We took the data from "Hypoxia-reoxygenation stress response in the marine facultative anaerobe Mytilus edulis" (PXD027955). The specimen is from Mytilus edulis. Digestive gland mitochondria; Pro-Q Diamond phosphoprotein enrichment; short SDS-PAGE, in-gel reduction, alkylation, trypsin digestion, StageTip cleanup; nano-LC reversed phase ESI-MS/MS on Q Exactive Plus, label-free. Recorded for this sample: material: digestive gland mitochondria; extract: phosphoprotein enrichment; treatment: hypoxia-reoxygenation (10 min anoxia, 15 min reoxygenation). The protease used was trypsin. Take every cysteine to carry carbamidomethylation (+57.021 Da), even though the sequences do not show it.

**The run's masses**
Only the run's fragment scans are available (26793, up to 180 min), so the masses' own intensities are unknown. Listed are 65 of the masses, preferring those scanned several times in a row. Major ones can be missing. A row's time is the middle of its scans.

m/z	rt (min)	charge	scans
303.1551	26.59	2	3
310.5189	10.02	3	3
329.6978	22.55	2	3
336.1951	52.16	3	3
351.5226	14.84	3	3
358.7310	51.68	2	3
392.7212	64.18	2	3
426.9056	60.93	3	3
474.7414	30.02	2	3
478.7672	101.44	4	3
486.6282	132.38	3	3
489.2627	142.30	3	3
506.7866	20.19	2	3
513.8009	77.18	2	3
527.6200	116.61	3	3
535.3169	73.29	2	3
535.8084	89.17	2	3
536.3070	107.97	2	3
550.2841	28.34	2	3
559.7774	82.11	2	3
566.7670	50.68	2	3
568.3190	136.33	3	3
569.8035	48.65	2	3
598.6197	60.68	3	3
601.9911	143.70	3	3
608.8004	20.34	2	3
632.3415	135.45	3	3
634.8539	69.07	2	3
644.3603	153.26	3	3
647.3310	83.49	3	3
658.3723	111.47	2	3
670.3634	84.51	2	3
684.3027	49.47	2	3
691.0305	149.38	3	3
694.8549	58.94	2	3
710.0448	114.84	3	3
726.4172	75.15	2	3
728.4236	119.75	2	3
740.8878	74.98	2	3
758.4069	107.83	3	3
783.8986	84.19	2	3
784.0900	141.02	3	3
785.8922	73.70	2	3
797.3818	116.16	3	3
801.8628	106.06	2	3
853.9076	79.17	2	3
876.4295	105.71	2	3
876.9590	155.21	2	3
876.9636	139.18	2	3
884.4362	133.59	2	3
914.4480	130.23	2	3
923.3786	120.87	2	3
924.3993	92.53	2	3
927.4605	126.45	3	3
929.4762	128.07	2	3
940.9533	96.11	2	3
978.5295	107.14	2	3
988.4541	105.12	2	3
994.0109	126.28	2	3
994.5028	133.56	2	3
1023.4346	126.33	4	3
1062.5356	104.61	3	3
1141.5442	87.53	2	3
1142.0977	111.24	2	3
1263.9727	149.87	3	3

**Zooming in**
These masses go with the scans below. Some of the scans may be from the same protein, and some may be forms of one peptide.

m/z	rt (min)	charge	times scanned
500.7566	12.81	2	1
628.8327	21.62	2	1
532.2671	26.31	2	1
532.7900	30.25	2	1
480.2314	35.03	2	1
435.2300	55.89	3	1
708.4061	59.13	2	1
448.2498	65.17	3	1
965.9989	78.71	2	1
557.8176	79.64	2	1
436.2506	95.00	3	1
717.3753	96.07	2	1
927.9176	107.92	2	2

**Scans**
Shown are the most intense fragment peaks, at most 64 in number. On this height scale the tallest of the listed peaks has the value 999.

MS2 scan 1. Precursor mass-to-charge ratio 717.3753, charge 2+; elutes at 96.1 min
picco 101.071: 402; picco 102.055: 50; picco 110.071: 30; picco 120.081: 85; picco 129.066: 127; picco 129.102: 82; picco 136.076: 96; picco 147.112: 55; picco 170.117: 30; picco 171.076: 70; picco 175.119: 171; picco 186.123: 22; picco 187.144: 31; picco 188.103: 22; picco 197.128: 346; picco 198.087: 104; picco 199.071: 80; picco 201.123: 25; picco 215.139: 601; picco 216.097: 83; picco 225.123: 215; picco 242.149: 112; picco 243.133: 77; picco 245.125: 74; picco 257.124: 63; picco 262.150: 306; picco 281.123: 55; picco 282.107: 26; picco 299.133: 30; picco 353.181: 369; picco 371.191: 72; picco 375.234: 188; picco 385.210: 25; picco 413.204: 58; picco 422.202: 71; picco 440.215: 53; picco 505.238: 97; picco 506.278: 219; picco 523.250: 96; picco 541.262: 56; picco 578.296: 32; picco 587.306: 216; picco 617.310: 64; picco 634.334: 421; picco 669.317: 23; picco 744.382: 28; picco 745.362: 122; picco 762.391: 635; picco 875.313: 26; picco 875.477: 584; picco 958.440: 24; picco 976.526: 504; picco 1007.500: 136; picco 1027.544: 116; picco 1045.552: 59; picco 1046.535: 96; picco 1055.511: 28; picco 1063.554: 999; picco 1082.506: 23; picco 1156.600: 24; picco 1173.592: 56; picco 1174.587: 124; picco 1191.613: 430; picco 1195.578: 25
Peptide: EIQSTLQQMISR (prob. 0.99)
From: Vitellogenin (MEDL_8662, A0A8S3QDI8)
Marked peaks: {"y9": 1063.55, "y6": 762.39, "a2": 215.14, "y7": 875.48, "y8": 976.53, "y10": 1191.61, "y5": 634.33, "imm Q": 101.07, "b3-H2O": 353.18, "y2": 262.15, "y4": 506.28, "y10-H2O²⁺": 587.31, "b2-H2O": 225.12, "y3": 375.23, "y1": 175.12, "y10-NH3": 1174.59, "y6-NH3": 745.36, "int IQ": 242.15, "int QS-H2O": 198.09, "y9-NH3": 1046.54, "int QS": 216.10, "b2": 243.13, "y2-NH3": 245.13, "b3": 371.19, "y5-NH3": 617.31, "int QQ": 257.12, "y9-H2O": 1045.55, "b5-H2O": 541.26, "y10-H2O": 1173.59, "b4-H2O": 440.22, "a1": 102.06, "y6-H2O": 744.38, "int IS": 201.12, "int QS-CO": 188.10}

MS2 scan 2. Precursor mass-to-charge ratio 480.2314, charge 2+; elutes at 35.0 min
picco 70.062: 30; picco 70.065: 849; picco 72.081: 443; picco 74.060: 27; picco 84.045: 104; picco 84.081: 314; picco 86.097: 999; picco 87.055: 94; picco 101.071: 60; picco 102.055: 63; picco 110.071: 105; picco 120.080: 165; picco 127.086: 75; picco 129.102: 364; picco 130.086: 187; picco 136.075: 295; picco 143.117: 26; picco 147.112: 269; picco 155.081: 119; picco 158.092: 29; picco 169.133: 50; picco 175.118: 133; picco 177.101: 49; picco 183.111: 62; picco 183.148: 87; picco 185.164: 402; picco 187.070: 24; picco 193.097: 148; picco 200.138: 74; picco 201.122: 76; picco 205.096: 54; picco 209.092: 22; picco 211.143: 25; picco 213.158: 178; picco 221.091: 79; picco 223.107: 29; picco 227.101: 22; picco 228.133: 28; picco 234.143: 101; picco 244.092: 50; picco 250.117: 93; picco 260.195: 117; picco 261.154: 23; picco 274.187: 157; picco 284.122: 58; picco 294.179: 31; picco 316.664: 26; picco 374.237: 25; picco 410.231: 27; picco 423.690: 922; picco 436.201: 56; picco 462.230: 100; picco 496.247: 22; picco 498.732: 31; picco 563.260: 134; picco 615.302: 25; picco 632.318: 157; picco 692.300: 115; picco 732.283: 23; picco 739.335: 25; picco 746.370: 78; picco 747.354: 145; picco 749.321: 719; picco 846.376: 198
Peptide: LPGECEVR (prob. 0.90)
From: Vitellogenin (MEDL_8662, A0A8S3QDI8)
Marked peaks: {"imm L/I": 86.10, "y7²⁺": 423.69, "imm P": 70.07, "y6": 749.32, "imm V": 72.08, "y7": 846.38, "y2": 274.19, "y4": 563.26, "y1": 175.12, "int PG": 155.08, "y5": 692.30, "imm E-H2O": 84.05, "a2": 183.15, "int PG-CO": 127.09, "imm E": 102.06, "int PGE": 284.12, "y1-NH3": 158.09, "b2": 211.14, "int GE": 187.07}

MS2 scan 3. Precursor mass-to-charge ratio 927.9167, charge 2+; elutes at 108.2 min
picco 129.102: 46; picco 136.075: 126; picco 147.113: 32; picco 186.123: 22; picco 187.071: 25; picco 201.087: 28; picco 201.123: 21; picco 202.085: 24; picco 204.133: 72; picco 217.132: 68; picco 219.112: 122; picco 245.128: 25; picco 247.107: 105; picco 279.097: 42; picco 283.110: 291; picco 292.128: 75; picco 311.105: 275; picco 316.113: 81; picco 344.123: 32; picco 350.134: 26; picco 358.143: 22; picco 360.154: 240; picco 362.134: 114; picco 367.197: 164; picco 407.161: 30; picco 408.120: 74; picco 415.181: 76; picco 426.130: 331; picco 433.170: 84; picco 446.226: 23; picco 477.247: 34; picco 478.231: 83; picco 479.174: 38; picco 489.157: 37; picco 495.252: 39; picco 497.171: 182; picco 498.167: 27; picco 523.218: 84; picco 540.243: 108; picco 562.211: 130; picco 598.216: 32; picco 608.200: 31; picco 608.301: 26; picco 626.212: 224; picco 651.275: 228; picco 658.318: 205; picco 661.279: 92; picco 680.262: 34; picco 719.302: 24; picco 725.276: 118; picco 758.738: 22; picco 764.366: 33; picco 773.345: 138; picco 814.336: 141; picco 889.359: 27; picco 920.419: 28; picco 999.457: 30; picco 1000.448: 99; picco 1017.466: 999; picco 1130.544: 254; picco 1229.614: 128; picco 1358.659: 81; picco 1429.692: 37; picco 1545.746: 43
Peptide: M[Oxidation]YDAEVIPFDYQYGK (prob. 0.99)
From: Vitellogenin (MEDL_8662, A0A8S3QDI8)
Marked peaks: {"y8": 1017.47, "b3": 426.13, "a2": 283.11, "b2": 311.11, "y9": 1130.54, "int PFD": 360.15, "int PFDYQ": 651.28, "b5": 626.21, "y5": 658.32, "b4": 497.17, "y3": 367.20, "int PFDYQY": 814.34, "y6": 773.35, "b5-CH4SO": 562.21, "y10": 1229.61, "imm Y": 136.08, "b6": 725.28, "b3-CH4SO": 362.13, "b2-CH4SO": 247.11, "y8-NH3": 1000.45, "b6-CH4SO": 661.28, "b4-CH4SO": 433.17, "int PFDY": 523.22, "y4-NH3": 478.23, "y11": 1358.66, "int DAE": 316.11, "int DAEV": 415.18, "int YQ": 292.13, "b3-H2O": 408.12, "y2": 204.13, "int PF-CO": 217.13, "y1-H2O": 129.10, "int YD": 279.10, "y4": 495.25, "int YDAE": 479.17, "y12": 1429.69, "y4-H2O": 477.25, "y1": 147.11, "a5": 598.22, "b5-H2O": 608.20, "y8-H2O": 999.46, "int AE": 201.09, "y7": 920.42, "int YDA": 350.13, "int PF": 245.13, "int DA": 187.07, "y2-H2O": 186.12}

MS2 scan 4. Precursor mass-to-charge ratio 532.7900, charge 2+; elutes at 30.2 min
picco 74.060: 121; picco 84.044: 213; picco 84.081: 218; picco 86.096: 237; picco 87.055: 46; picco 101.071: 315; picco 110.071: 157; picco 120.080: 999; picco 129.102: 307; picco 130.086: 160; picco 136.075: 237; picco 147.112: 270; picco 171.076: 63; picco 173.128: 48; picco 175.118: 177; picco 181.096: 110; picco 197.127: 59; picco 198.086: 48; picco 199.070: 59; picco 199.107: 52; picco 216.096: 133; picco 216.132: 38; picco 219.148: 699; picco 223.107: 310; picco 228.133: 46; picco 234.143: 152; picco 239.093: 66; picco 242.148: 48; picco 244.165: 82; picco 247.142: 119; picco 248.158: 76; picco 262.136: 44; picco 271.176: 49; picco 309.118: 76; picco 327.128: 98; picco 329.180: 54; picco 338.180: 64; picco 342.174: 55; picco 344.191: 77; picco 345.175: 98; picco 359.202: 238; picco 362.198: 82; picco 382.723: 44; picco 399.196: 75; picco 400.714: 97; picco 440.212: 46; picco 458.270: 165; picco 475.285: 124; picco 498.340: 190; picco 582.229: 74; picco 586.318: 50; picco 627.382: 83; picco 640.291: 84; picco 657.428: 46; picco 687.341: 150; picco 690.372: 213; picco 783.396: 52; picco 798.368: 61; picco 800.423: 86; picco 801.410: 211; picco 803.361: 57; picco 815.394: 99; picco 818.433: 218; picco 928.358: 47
Peptide: FVQSQLQSK (prob. 0.99)
From: Vitellogenin (MEDL_8662, A0A8S3QDI8)
Marked peaks: {"imm F": 120.08, "a2": 219.15, "imm Q": 101.07, "y1-H2O": 129.10, "y1": 147.11, "imm L/I": 86.10, "imm K-NH3": 84.08, "y7": 818.43, "imm Q-NH3": 84.04, "y6": 690.37, "y7-NH3": 801.41, "y1-NH3": 130.09, "y2": 234.14, "int QS": 216.10, "y4": 475.29, "b2": 247.14, "y3-NH3": 345.18, "y7-H2O²⁺": 400.71, "y7-H2O": 800.42, "y3": 362.20, "y3-H2O": 344.19, "int SQL": 329.18, "y5-NH3": 586.32, "int QL": 242.15, "int QS-H2O": 198.09, "int VQ": 228.13, "y2-H2O": 216.13}

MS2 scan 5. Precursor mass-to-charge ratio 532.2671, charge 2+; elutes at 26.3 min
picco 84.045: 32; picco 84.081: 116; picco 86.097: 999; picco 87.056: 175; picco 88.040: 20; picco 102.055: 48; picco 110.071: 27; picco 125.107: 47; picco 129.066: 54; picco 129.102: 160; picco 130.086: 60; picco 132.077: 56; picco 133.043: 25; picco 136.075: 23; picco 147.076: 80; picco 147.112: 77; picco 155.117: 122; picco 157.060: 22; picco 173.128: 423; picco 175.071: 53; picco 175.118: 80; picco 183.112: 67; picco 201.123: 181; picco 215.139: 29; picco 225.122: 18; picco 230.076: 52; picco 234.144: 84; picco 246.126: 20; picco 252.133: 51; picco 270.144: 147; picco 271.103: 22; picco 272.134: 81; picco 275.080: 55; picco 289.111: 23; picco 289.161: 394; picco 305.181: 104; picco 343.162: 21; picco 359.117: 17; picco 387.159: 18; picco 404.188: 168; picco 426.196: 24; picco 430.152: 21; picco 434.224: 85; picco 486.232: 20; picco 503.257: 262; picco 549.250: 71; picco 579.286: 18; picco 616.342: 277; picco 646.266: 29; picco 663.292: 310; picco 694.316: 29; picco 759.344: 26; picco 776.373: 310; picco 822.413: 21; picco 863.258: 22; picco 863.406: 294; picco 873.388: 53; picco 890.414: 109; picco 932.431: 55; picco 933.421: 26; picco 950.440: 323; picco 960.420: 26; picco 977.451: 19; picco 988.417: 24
Peptide: LSSINDEASK (prob. 0.99)
From: Vitellogenin (MEDL_8662, A0A8S3QDI8)
Marked peaks: {"imm L/I": 86.10, "a2": 173.13, "y9": 950.44, "y6": 663.29, "y7": 776.37, "y8": 863.41, "b2": 201.12, "imm N": 87.06, "y1-H2O": 129.10, "b3-H2O": 270.14, "imm K-NH3": 84.08, "y3": 305.18, "y4": 434.22, "y2": 234.14, "y1": 147.11, "y5": 549.25, "b2-H2O": 183.11, "y1-NH3": 130.09, "y9-H2O": 932.43, "int ND": 230.08, "imm E": 102.06, "imm E-H2O": 84.05, "y6-NH3": 646.27, "b7": 759.34, "y9-NH3": 933.42, "int IND": 343.16, "imm D": 88.04, "int NDE": 359.12}
Probably mixed in: SSNCLVDNR [z=2] - b2 175.07, y1 175.12, b3 289.11, y2 289.16, y3 404.19, y4 503.26, y5 616.34, y7 890.41

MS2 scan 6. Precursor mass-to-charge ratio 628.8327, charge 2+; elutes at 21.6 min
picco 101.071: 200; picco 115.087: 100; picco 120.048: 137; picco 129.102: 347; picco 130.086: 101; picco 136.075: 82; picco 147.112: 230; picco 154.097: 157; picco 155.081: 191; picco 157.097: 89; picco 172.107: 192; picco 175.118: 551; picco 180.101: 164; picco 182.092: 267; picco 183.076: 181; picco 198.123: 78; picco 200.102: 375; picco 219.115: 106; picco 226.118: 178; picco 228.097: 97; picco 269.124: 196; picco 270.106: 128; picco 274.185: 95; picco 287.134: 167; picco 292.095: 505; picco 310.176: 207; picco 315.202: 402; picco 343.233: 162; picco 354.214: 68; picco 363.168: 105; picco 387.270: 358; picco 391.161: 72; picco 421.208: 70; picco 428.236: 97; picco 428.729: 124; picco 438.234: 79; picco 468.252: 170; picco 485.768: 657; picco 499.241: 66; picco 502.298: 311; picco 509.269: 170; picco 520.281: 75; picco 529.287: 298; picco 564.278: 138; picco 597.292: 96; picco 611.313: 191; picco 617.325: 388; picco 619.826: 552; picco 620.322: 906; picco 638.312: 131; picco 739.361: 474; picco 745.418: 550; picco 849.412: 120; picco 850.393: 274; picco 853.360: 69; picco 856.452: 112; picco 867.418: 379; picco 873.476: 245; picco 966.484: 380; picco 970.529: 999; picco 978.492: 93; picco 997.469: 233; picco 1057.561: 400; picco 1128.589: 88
Peptide: QASPQKDDLVR (prob. 0.99)
From: Vitellogenin (MEDL_8662, A0A8S3QDI8)
Marked peaks: {"y8": 970.53, "precursor-NH3²⁺": 620.32, "y8²⁺": 485.77, "precursor-H2O²⁺": 619.83, "y1": 175.12, "y6": 745.42, "y9": 1057.56, "y5": 617.33, "b2": 200.10, "y3": 387.27, "y4": 502.30, "y9²⁺": 529.29, "b2-H2O": 182.09, "y7": 873.48, "a1": 101.07, "b3-H2O": 269.12, "a2": 172.11, "b2-NH3": 183.08, "int PQ": 226.12, "b3": 287.13, "b3-NH3": 270.11, "y7-NH3²⁺": 428.73, "y7-NH3": 856.45, "y7-H2O²⁺": 428.24, "y2": 274.19, "y10": 1128.59, "int PQ-CO": 198.12, "y9-H2O²⁺": 520.28, "b8-NH3": 853.36, "int PQK": 354.21}
Probably mixed in: SGM[Oxidation]VQTEAQYK [z=2] - y1 147.11, b3 292.10, y2 310.18, b4 391.16, y3 438.23, y4 509.27, y5 638.31, y6 739.36, y7 867.42, y8 966.48

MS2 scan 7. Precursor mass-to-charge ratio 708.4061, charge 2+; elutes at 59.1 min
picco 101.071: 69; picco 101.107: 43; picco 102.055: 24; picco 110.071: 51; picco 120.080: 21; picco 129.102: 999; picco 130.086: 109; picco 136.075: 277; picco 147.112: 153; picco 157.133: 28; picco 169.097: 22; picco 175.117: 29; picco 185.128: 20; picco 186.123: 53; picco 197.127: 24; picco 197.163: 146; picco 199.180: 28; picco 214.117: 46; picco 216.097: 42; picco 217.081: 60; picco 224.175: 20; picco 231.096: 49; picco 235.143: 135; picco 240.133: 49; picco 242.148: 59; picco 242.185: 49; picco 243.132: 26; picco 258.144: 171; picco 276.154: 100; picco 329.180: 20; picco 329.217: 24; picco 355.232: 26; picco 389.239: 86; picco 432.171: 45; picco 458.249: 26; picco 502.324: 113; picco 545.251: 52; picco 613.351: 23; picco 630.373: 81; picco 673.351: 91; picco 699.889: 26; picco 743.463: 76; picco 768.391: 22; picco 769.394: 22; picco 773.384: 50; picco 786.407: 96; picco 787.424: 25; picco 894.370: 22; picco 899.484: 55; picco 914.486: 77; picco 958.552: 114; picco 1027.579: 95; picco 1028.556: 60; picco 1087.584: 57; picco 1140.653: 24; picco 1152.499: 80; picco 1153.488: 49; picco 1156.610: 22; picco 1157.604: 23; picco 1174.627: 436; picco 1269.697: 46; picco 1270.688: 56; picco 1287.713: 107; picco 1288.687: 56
Peptide: KISESQIQLLEK (prob. 0.99)
From: Vitellogenin (MEDL_8662, A0A8S3QDI8)
Marked peaks: {"y1-H2O": 129.10, "y10": 1174.63, "y2-H2O": 258.14, "y1": 147.11, "y8": 958.55, "y4": 502.32, "y1-NH3": 130.09, "y11": 1287.71, "y2": 276.15, "b9": 1027.58, "b6": 673.35, "y3": 389.24, "y5": 630.37, "b8": 914.49, "y6": 743.46, "imm Q": 101.07, "int SE": 217.08, "int QI": 242.15, "y9": 1087.58, "y11-NH3": 1270.69, "b2": 242.19, "b11": 1269.70, "int SESQ": 432.17, "a1": 101.11, "int SQ": 216.10, "int LE": 243.13, "precursor-NH3²⁺": 699.89, "int IQL": 355.23, "imm E": 102.06, "b3": 329.22, "b10": 1140.65, "y10-NH3": 1157.60, "y5-NH3": 613.35, "y10-H2O": 1156.61, "b2-H2O": 224.18, "int SQI": 329.18}

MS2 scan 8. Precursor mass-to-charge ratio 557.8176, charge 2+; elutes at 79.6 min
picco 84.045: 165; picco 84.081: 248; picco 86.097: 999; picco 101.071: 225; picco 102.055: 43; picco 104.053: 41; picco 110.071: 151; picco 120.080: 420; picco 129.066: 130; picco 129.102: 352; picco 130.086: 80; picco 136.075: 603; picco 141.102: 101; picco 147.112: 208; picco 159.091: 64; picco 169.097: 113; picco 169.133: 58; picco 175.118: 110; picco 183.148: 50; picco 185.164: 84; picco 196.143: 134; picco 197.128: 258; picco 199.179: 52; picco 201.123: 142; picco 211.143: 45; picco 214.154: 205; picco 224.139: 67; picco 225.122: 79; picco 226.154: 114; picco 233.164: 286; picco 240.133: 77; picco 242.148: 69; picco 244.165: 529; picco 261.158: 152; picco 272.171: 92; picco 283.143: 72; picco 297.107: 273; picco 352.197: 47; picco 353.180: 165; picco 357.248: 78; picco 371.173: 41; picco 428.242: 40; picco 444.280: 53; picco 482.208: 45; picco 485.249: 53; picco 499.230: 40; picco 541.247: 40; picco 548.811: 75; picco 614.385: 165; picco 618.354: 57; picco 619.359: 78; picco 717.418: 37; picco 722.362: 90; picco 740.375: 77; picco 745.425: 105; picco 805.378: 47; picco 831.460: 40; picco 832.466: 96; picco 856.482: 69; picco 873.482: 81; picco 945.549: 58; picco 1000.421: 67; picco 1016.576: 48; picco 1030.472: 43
Peptide: QIQMGLSLPK (prob. 0.99)
From: Vitellogenin (MEDL_8662, A0A8S3QDI8)
Marked peaks: {"imm L/I": 86.10, "y2": 244.17, "y1-H2O": 129.10, "imm K-NH3": 84.08, "a1": 101.07, "y1": 147.11, "a2": 214.15, "y6": 614.39, "imm Q-NH3": 84.05, "b3-NH3": 353.18, "y2-H2O": 226.15, "y7": 745.43, "y8": 873.48, "y1-NH3": 130.09, "b2-NH3": 225.12, "y3": 357.25, "b7-H2O": 740.38, "precursor-H2O²⁺": 548.81, "b2": 242.15, "b2-H2O": 224.14, "y4": 444.28, "b3-H2O": 352.20, "imm M": 104.05, "b5-NH3": 541.25, "y8-H2O²⁺": 428.24}

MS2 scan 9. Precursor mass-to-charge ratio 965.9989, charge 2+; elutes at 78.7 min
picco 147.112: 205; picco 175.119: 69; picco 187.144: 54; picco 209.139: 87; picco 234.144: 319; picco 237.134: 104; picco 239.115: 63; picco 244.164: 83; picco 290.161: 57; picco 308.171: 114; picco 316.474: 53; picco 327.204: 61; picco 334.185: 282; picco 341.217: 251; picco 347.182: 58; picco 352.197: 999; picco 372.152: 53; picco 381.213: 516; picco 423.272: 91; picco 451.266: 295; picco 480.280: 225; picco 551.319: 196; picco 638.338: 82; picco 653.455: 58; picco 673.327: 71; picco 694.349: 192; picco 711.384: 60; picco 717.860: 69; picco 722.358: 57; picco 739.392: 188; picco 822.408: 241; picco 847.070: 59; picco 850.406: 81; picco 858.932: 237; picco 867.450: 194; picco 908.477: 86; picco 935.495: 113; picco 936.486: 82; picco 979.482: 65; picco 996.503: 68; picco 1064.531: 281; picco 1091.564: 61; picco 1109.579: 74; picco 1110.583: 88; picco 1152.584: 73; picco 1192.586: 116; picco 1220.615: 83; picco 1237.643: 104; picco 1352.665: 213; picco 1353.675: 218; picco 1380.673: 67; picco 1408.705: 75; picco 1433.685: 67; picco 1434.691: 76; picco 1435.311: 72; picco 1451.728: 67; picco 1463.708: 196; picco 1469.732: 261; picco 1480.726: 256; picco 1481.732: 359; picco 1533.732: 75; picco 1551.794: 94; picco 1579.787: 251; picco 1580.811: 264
Peptide: LTHVQDQLEQTSAVFSK (prob. 0.99)
From: Vitellogenin (MEDL_8662, A0A8S3QDI8)
Marked peaks: {"b3": 352.20, "y3": 381.21, "y13+i": 1481.73, "y2": 234.14, "b4": 451.27, "b3-H2O": 334.19, "b9": 1064.53, "y13": 1480.73, "y14": 1579.79, "b7": 822.41, "y15²⁺": 858.93, "y4": 480.28, "y12+i": 1353.68, "y12": 1352.67, "y1": 147.11, "y13-NH3": 1463.71, "y5": 551.32, "y8": 867.45, "b6": 694.35, "y7": 739.39, "b10": 1192.59, "b8": 935.50, "y11": 1237.64, "int HV": 237.13, "a4": 423.27, "y10+i": 1110.58, "int HV-CO": 209.14, "y11-NH3": 1220.62, "y15-NH3²⁺": 850.41, "b13-NH3": 1434.69, "b14-NH3": 1533.73, "y10": 1109.58, "y9": 996.50, "b12": 1380.67, "b13": 1451.73, "b13-H2O": 1433.69, "y9-NH3": 979.48, "int TH": 239.12, "y10-H2O": 1091.56, "y7-NH3": 722.36, "a2": 187.14, "int QDQ": 372.15}

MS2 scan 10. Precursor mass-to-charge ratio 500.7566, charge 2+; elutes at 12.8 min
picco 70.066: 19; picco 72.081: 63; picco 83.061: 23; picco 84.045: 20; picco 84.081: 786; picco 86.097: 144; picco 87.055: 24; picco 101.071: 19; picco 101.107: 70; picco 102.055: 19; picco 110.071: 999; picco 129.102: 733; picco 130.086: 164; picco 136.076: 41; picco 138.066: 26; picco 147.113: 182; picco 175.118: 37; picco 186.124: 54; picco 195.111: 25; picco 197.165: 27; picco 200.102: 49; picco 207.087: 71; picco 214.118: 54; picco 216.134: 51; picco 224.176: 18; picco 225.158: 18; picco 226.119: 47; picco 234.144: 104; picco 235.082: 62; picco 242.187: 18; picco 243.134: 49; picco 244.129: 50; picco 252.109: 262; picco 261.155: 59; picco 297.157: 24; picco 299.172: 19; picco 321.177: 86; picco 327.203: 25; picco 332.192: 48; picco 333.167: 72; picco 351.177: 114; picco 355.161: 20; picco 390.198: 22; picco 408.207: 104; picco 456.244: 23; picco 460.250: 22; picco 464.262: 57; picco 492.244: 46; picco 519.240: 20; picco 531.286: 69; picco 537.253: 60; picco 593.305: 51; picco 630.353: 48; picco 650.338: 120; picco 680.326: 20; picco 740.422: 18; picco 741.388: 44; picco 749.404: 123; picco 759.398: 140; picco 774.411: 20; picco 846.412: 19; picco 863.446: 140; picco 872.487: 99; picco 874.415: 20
Peptide: HNVLESSSK (prob. 0.99)
From: Vitellogenin (MEDL_8662, A0A8S3QDI8)
Marked peaks: {"imm H": 110.07, "imm K-NH3": 84.08, "y1-H2O": 129.10, "b2": 252.11, "y1": 147.11, "y1-NH3": 130.09, "imm L/I": 86.10, "y8": 863.45, "y7": 749.40, "y6": 650.34, "b3": 351.18, "y4": 408.21, "y2": 234.14, "y3": 321.18, "b3-H2O": 333.17, "imm K": 101.11, "imm V": 72.08, "b2-NH3": 235.08, "y5": 537.25, "b4": 464.26, "int NV": 214.12, "int NV-CO": 186.12, "y2-H2O": 216.13, "b5": 593.31, "int LE": 243.13, "precursor-NH3²⁺": 492.24, "int NVL": 327.20, "b5²⁺": 297.16, "imm N": 87.06, "int NVLE": 456.24, "y4-H2O": 390.20, "imm E-H2O": 84.05, "y5-H2O": 519.24, "y8-NH3": 846.41, "imm E": 102.06}
Probably mixed in: KLEVAQANK [z=2] - b2 242.19, y2 261.16, y3 332.19, y4 460.25, y5 531.29, y6 630.35, y7 759.40, y8 872.49

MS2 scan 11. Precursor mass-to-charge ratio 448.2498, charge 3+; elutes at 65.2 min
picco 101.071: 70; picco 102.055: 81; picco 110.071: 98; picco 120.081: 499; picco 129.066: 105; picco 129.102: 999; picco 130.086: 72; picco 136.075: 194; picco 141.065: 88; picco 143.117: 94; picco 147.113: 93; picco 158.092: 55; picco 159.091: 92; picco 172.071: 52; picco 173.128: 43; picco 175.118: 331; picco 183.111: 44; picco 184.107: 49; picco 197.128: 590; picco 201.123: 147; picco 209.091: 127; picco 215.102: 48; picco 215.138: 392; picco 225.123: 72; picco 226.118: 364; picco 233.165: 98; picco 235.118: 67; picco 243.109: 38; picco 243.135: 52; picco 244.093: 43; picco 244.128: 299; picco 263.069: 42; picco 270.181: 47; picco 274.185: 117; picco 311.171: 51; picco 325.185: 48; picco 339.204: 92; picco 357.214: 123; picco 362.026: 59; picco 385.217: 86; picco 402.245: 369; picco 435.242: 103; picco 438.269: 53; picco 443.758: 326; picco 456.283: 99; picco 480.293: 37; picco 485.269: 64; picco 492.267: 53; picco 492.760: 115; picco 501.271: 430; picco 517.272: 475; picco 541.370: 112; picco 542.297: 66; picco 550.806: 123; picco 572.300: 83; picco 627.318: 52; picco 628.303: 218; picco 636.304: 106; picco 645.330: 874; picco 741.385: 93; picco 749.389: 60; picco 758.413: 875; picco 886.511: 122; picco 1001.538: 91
Peptide: ELVDKLQDQVR (prob. 0.99)
From: Vitellogenin (MEDL_8662, A0A8S3QDI8)
Marked peaks: {"y6": 758.41, "y5": 645.33, "y4": 517.27, "y8²⁺": 501.27, "a2": 215.14, "y3": 402.25, "y1": 175.12, "y7²⁺": 443.76, "int DK": 244.13, "y5-NH3": 628.30, "int DKL": 357.21, "y9²⁺": 550.81, "y7": 886.51, "y2": 274.19, "y8-NH3²⁺": 492.76, "y7-NH3²⁺": 435.24, "int LVDK": 456.28, "y6-NH3": 741.39, "y8": 1001.54, "y3-NH3": 385.22, "a1": 102.06, "b2-H2O": 225.12, "imm Q": 101.07, "y9-NH3²⁺": 542.30, "int DKLQ": 485.27, "y1-NH3": 158.09, "y8-H2O²⁺": 492.27, "b2": 243.14, "y5-H2O": 627.32, "int VD": 215.10, "int QD": 244.09}

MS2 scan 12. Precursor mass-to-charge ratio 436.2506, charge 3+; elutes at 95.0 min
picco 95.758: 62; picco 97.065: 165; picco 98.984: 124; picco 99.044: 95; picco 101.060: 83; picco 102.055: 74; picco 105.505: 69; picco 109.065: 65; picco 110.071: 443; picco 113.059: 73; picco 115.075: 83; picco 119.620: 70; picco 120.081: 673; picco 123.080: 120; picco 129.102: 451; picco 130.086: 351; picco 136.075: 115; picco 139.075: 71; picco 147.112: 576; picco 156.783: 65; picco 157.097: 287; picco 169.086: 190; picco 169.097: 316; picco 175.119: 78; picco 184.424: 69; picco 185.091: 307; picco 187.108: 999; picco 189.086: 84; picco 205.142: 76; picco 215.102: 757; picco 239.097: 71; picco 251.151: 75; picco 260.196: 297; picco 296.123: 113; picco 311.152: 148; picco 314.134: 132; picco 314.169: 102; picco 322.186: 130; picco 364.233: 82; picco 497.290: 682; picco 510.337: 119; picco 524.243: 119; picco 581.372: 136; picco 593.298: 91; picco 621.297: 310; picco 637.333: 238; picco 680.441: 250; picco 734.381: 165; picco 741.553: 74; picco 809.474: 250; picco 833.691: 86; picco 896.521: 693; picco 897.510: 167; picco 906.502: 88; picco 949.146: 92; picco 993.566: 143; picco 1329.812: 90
Peptide: VDVPSEVAHLIK (prob. 0.99)
From: Vitellogenin (MEDL_8662, A0A8S3QDI8)
Marked peaks: {"a2": 187.11, "b2": 215.10, "y8": 896.52, "y9²⁺": 497.29, "y1": 147.11, "y1-H2O": 129.10, "imm H": 110.07, "y1-NH3": 130.09, "int PSEVAH": 621.30, "int PS": 185.09, "y2": 260.20, "int PS-CO": 157.10, "y6": 680.44, "y7": 809.47, "y9": 993.57, "y5": 581.37, "int PSE": 314.13, "int AHL": 322.19, "y4": 510.34, "int PSE-H2O": 296.12, "b3": 314.17, "int HLI": 364.23, "int HL": 251.15, "imm E": 102.06}

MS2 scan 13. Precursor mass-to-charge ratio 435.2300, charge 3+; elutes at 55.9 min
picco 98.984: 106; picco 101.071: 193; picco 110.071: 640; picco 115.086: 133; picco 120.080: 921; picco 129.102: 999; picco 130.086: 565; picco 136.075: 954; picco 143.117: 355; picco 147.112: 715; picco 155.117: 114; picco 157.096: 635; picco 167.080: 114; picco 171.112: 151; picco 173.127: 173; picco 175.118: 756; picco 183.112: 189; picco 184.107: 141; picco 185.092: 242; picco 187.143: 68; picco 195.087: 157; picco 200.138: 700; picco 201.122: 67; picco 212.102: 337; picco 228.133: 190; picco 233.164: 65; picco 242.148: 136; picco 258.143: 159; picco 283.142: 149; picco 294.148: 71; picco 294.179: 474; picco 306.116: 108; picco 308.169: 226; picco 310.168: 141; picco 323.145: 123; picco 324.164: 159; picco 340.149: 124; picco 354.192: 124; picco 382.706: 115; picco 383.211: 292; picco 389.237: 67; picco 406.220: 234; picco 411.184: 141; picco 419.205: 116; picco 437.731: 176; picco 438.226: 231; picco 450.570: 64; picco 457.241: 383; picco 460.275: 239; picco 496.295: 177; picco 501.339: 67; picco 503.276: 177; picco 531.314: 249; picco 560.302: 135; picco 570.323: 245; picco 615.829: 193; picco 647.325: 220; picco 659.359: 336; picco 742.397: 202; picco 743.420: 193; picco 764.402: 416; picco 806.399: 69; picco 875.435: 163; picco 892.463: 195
Peptide: SPNLQGHIYFK (prob. 0.99)
From: Vitellogenin (MEDL_8662, A0A8S3QDI8)
Marked peaks: {"y1-H2O": 129.10, "imm Y": 136.08, "imm F": 120.08, "y1": 147.11, "int NL-CO": 200.14, "imm H": 110.07, "a2": 157.10, "y1-NH3": 130.09, "y2": 294.18, "y6": 764.40, "y3": 457.24, "int PN": 212.10, "y4": 570.32, "b2": 185.09, "y10³⁺": 406.22, "y7-NH3²⁺": 438.23, "int GHI": 308.17, "int PNLQGH": 647.33, "y7": 892.46, "imm Q": 101.07, "int NL": 228.13, "y8²⁺": 503.28, "y7-NH3": 875.44, "int GH": 195.09, "int PN-CO": 184.11, "int LQ": 242.15, "y9²⁺": 560.30, "y5²⁺": 354.19, "int QGH": 323.15, "y6²⁺": 382.71, "b2-H2O": 167.08}

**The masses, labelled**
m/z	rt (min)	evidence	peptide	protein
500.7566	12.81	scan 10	HNVLESSSK	Vitellogenin (A0A8S3QDI8)
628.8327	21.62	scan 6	QASPQKDDLVR	Vitellogenin (A0A8S3QDI8)
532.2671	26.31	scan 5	LSSINDEASK	Vitellogenin (A0A8S3QDI8)
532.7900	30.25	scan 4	FVQSQLQSK	Vitellogenin (A0A8S3QDI8)
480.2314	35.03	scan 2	LPGECEVR	Vitellogenin (A0A8S3QDI8)
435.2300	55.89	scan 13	SPNLQGHIYFK	Vitellogenin (A0A8S3QDI8)
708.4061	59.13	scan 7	KISESQIQLLEK	Vitellogenin (A0A8S3QDI8)
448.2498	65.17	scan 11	ELVDKLQDQVR	Vitellogenin (A0A8S3QDI8)
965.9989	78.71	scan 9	LTHVQDQLEQTSAVFSK	Vitellogenin (A0A8S3QDI8)
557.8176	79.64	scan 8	QIQMGLSLPK	Vitellogenin (A0A8S3QDI8)
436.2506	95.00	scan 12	VDVPSEVAHLIK	Vitellogenin (A0A8S3QDI8)
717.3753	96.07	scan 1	EIQSTLQQMISR	Vitellogenin (A0A8S3QDI8)
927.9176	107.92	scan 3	M[Oxidation]YDAEVIPFDYQYGK	Vitellogenin (A0A8S3QDI8)

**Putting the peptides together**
- Scans 1, 2, 3, 4, 5, 6, 7, 8, 9, 10, 11, 12 and 13: 13 peptides of Vitellogenin (MEDL_8662, A0A8S3QDI8). These scans cover residues 547-572, 869-879, 1074-1088, 1412-1420, 1431-1440, 1628-1638, 1678-1687, 1729-1740, 1945-1956, 2013-2024, 2128-2138 and 2249-2256 of its 2547 residues.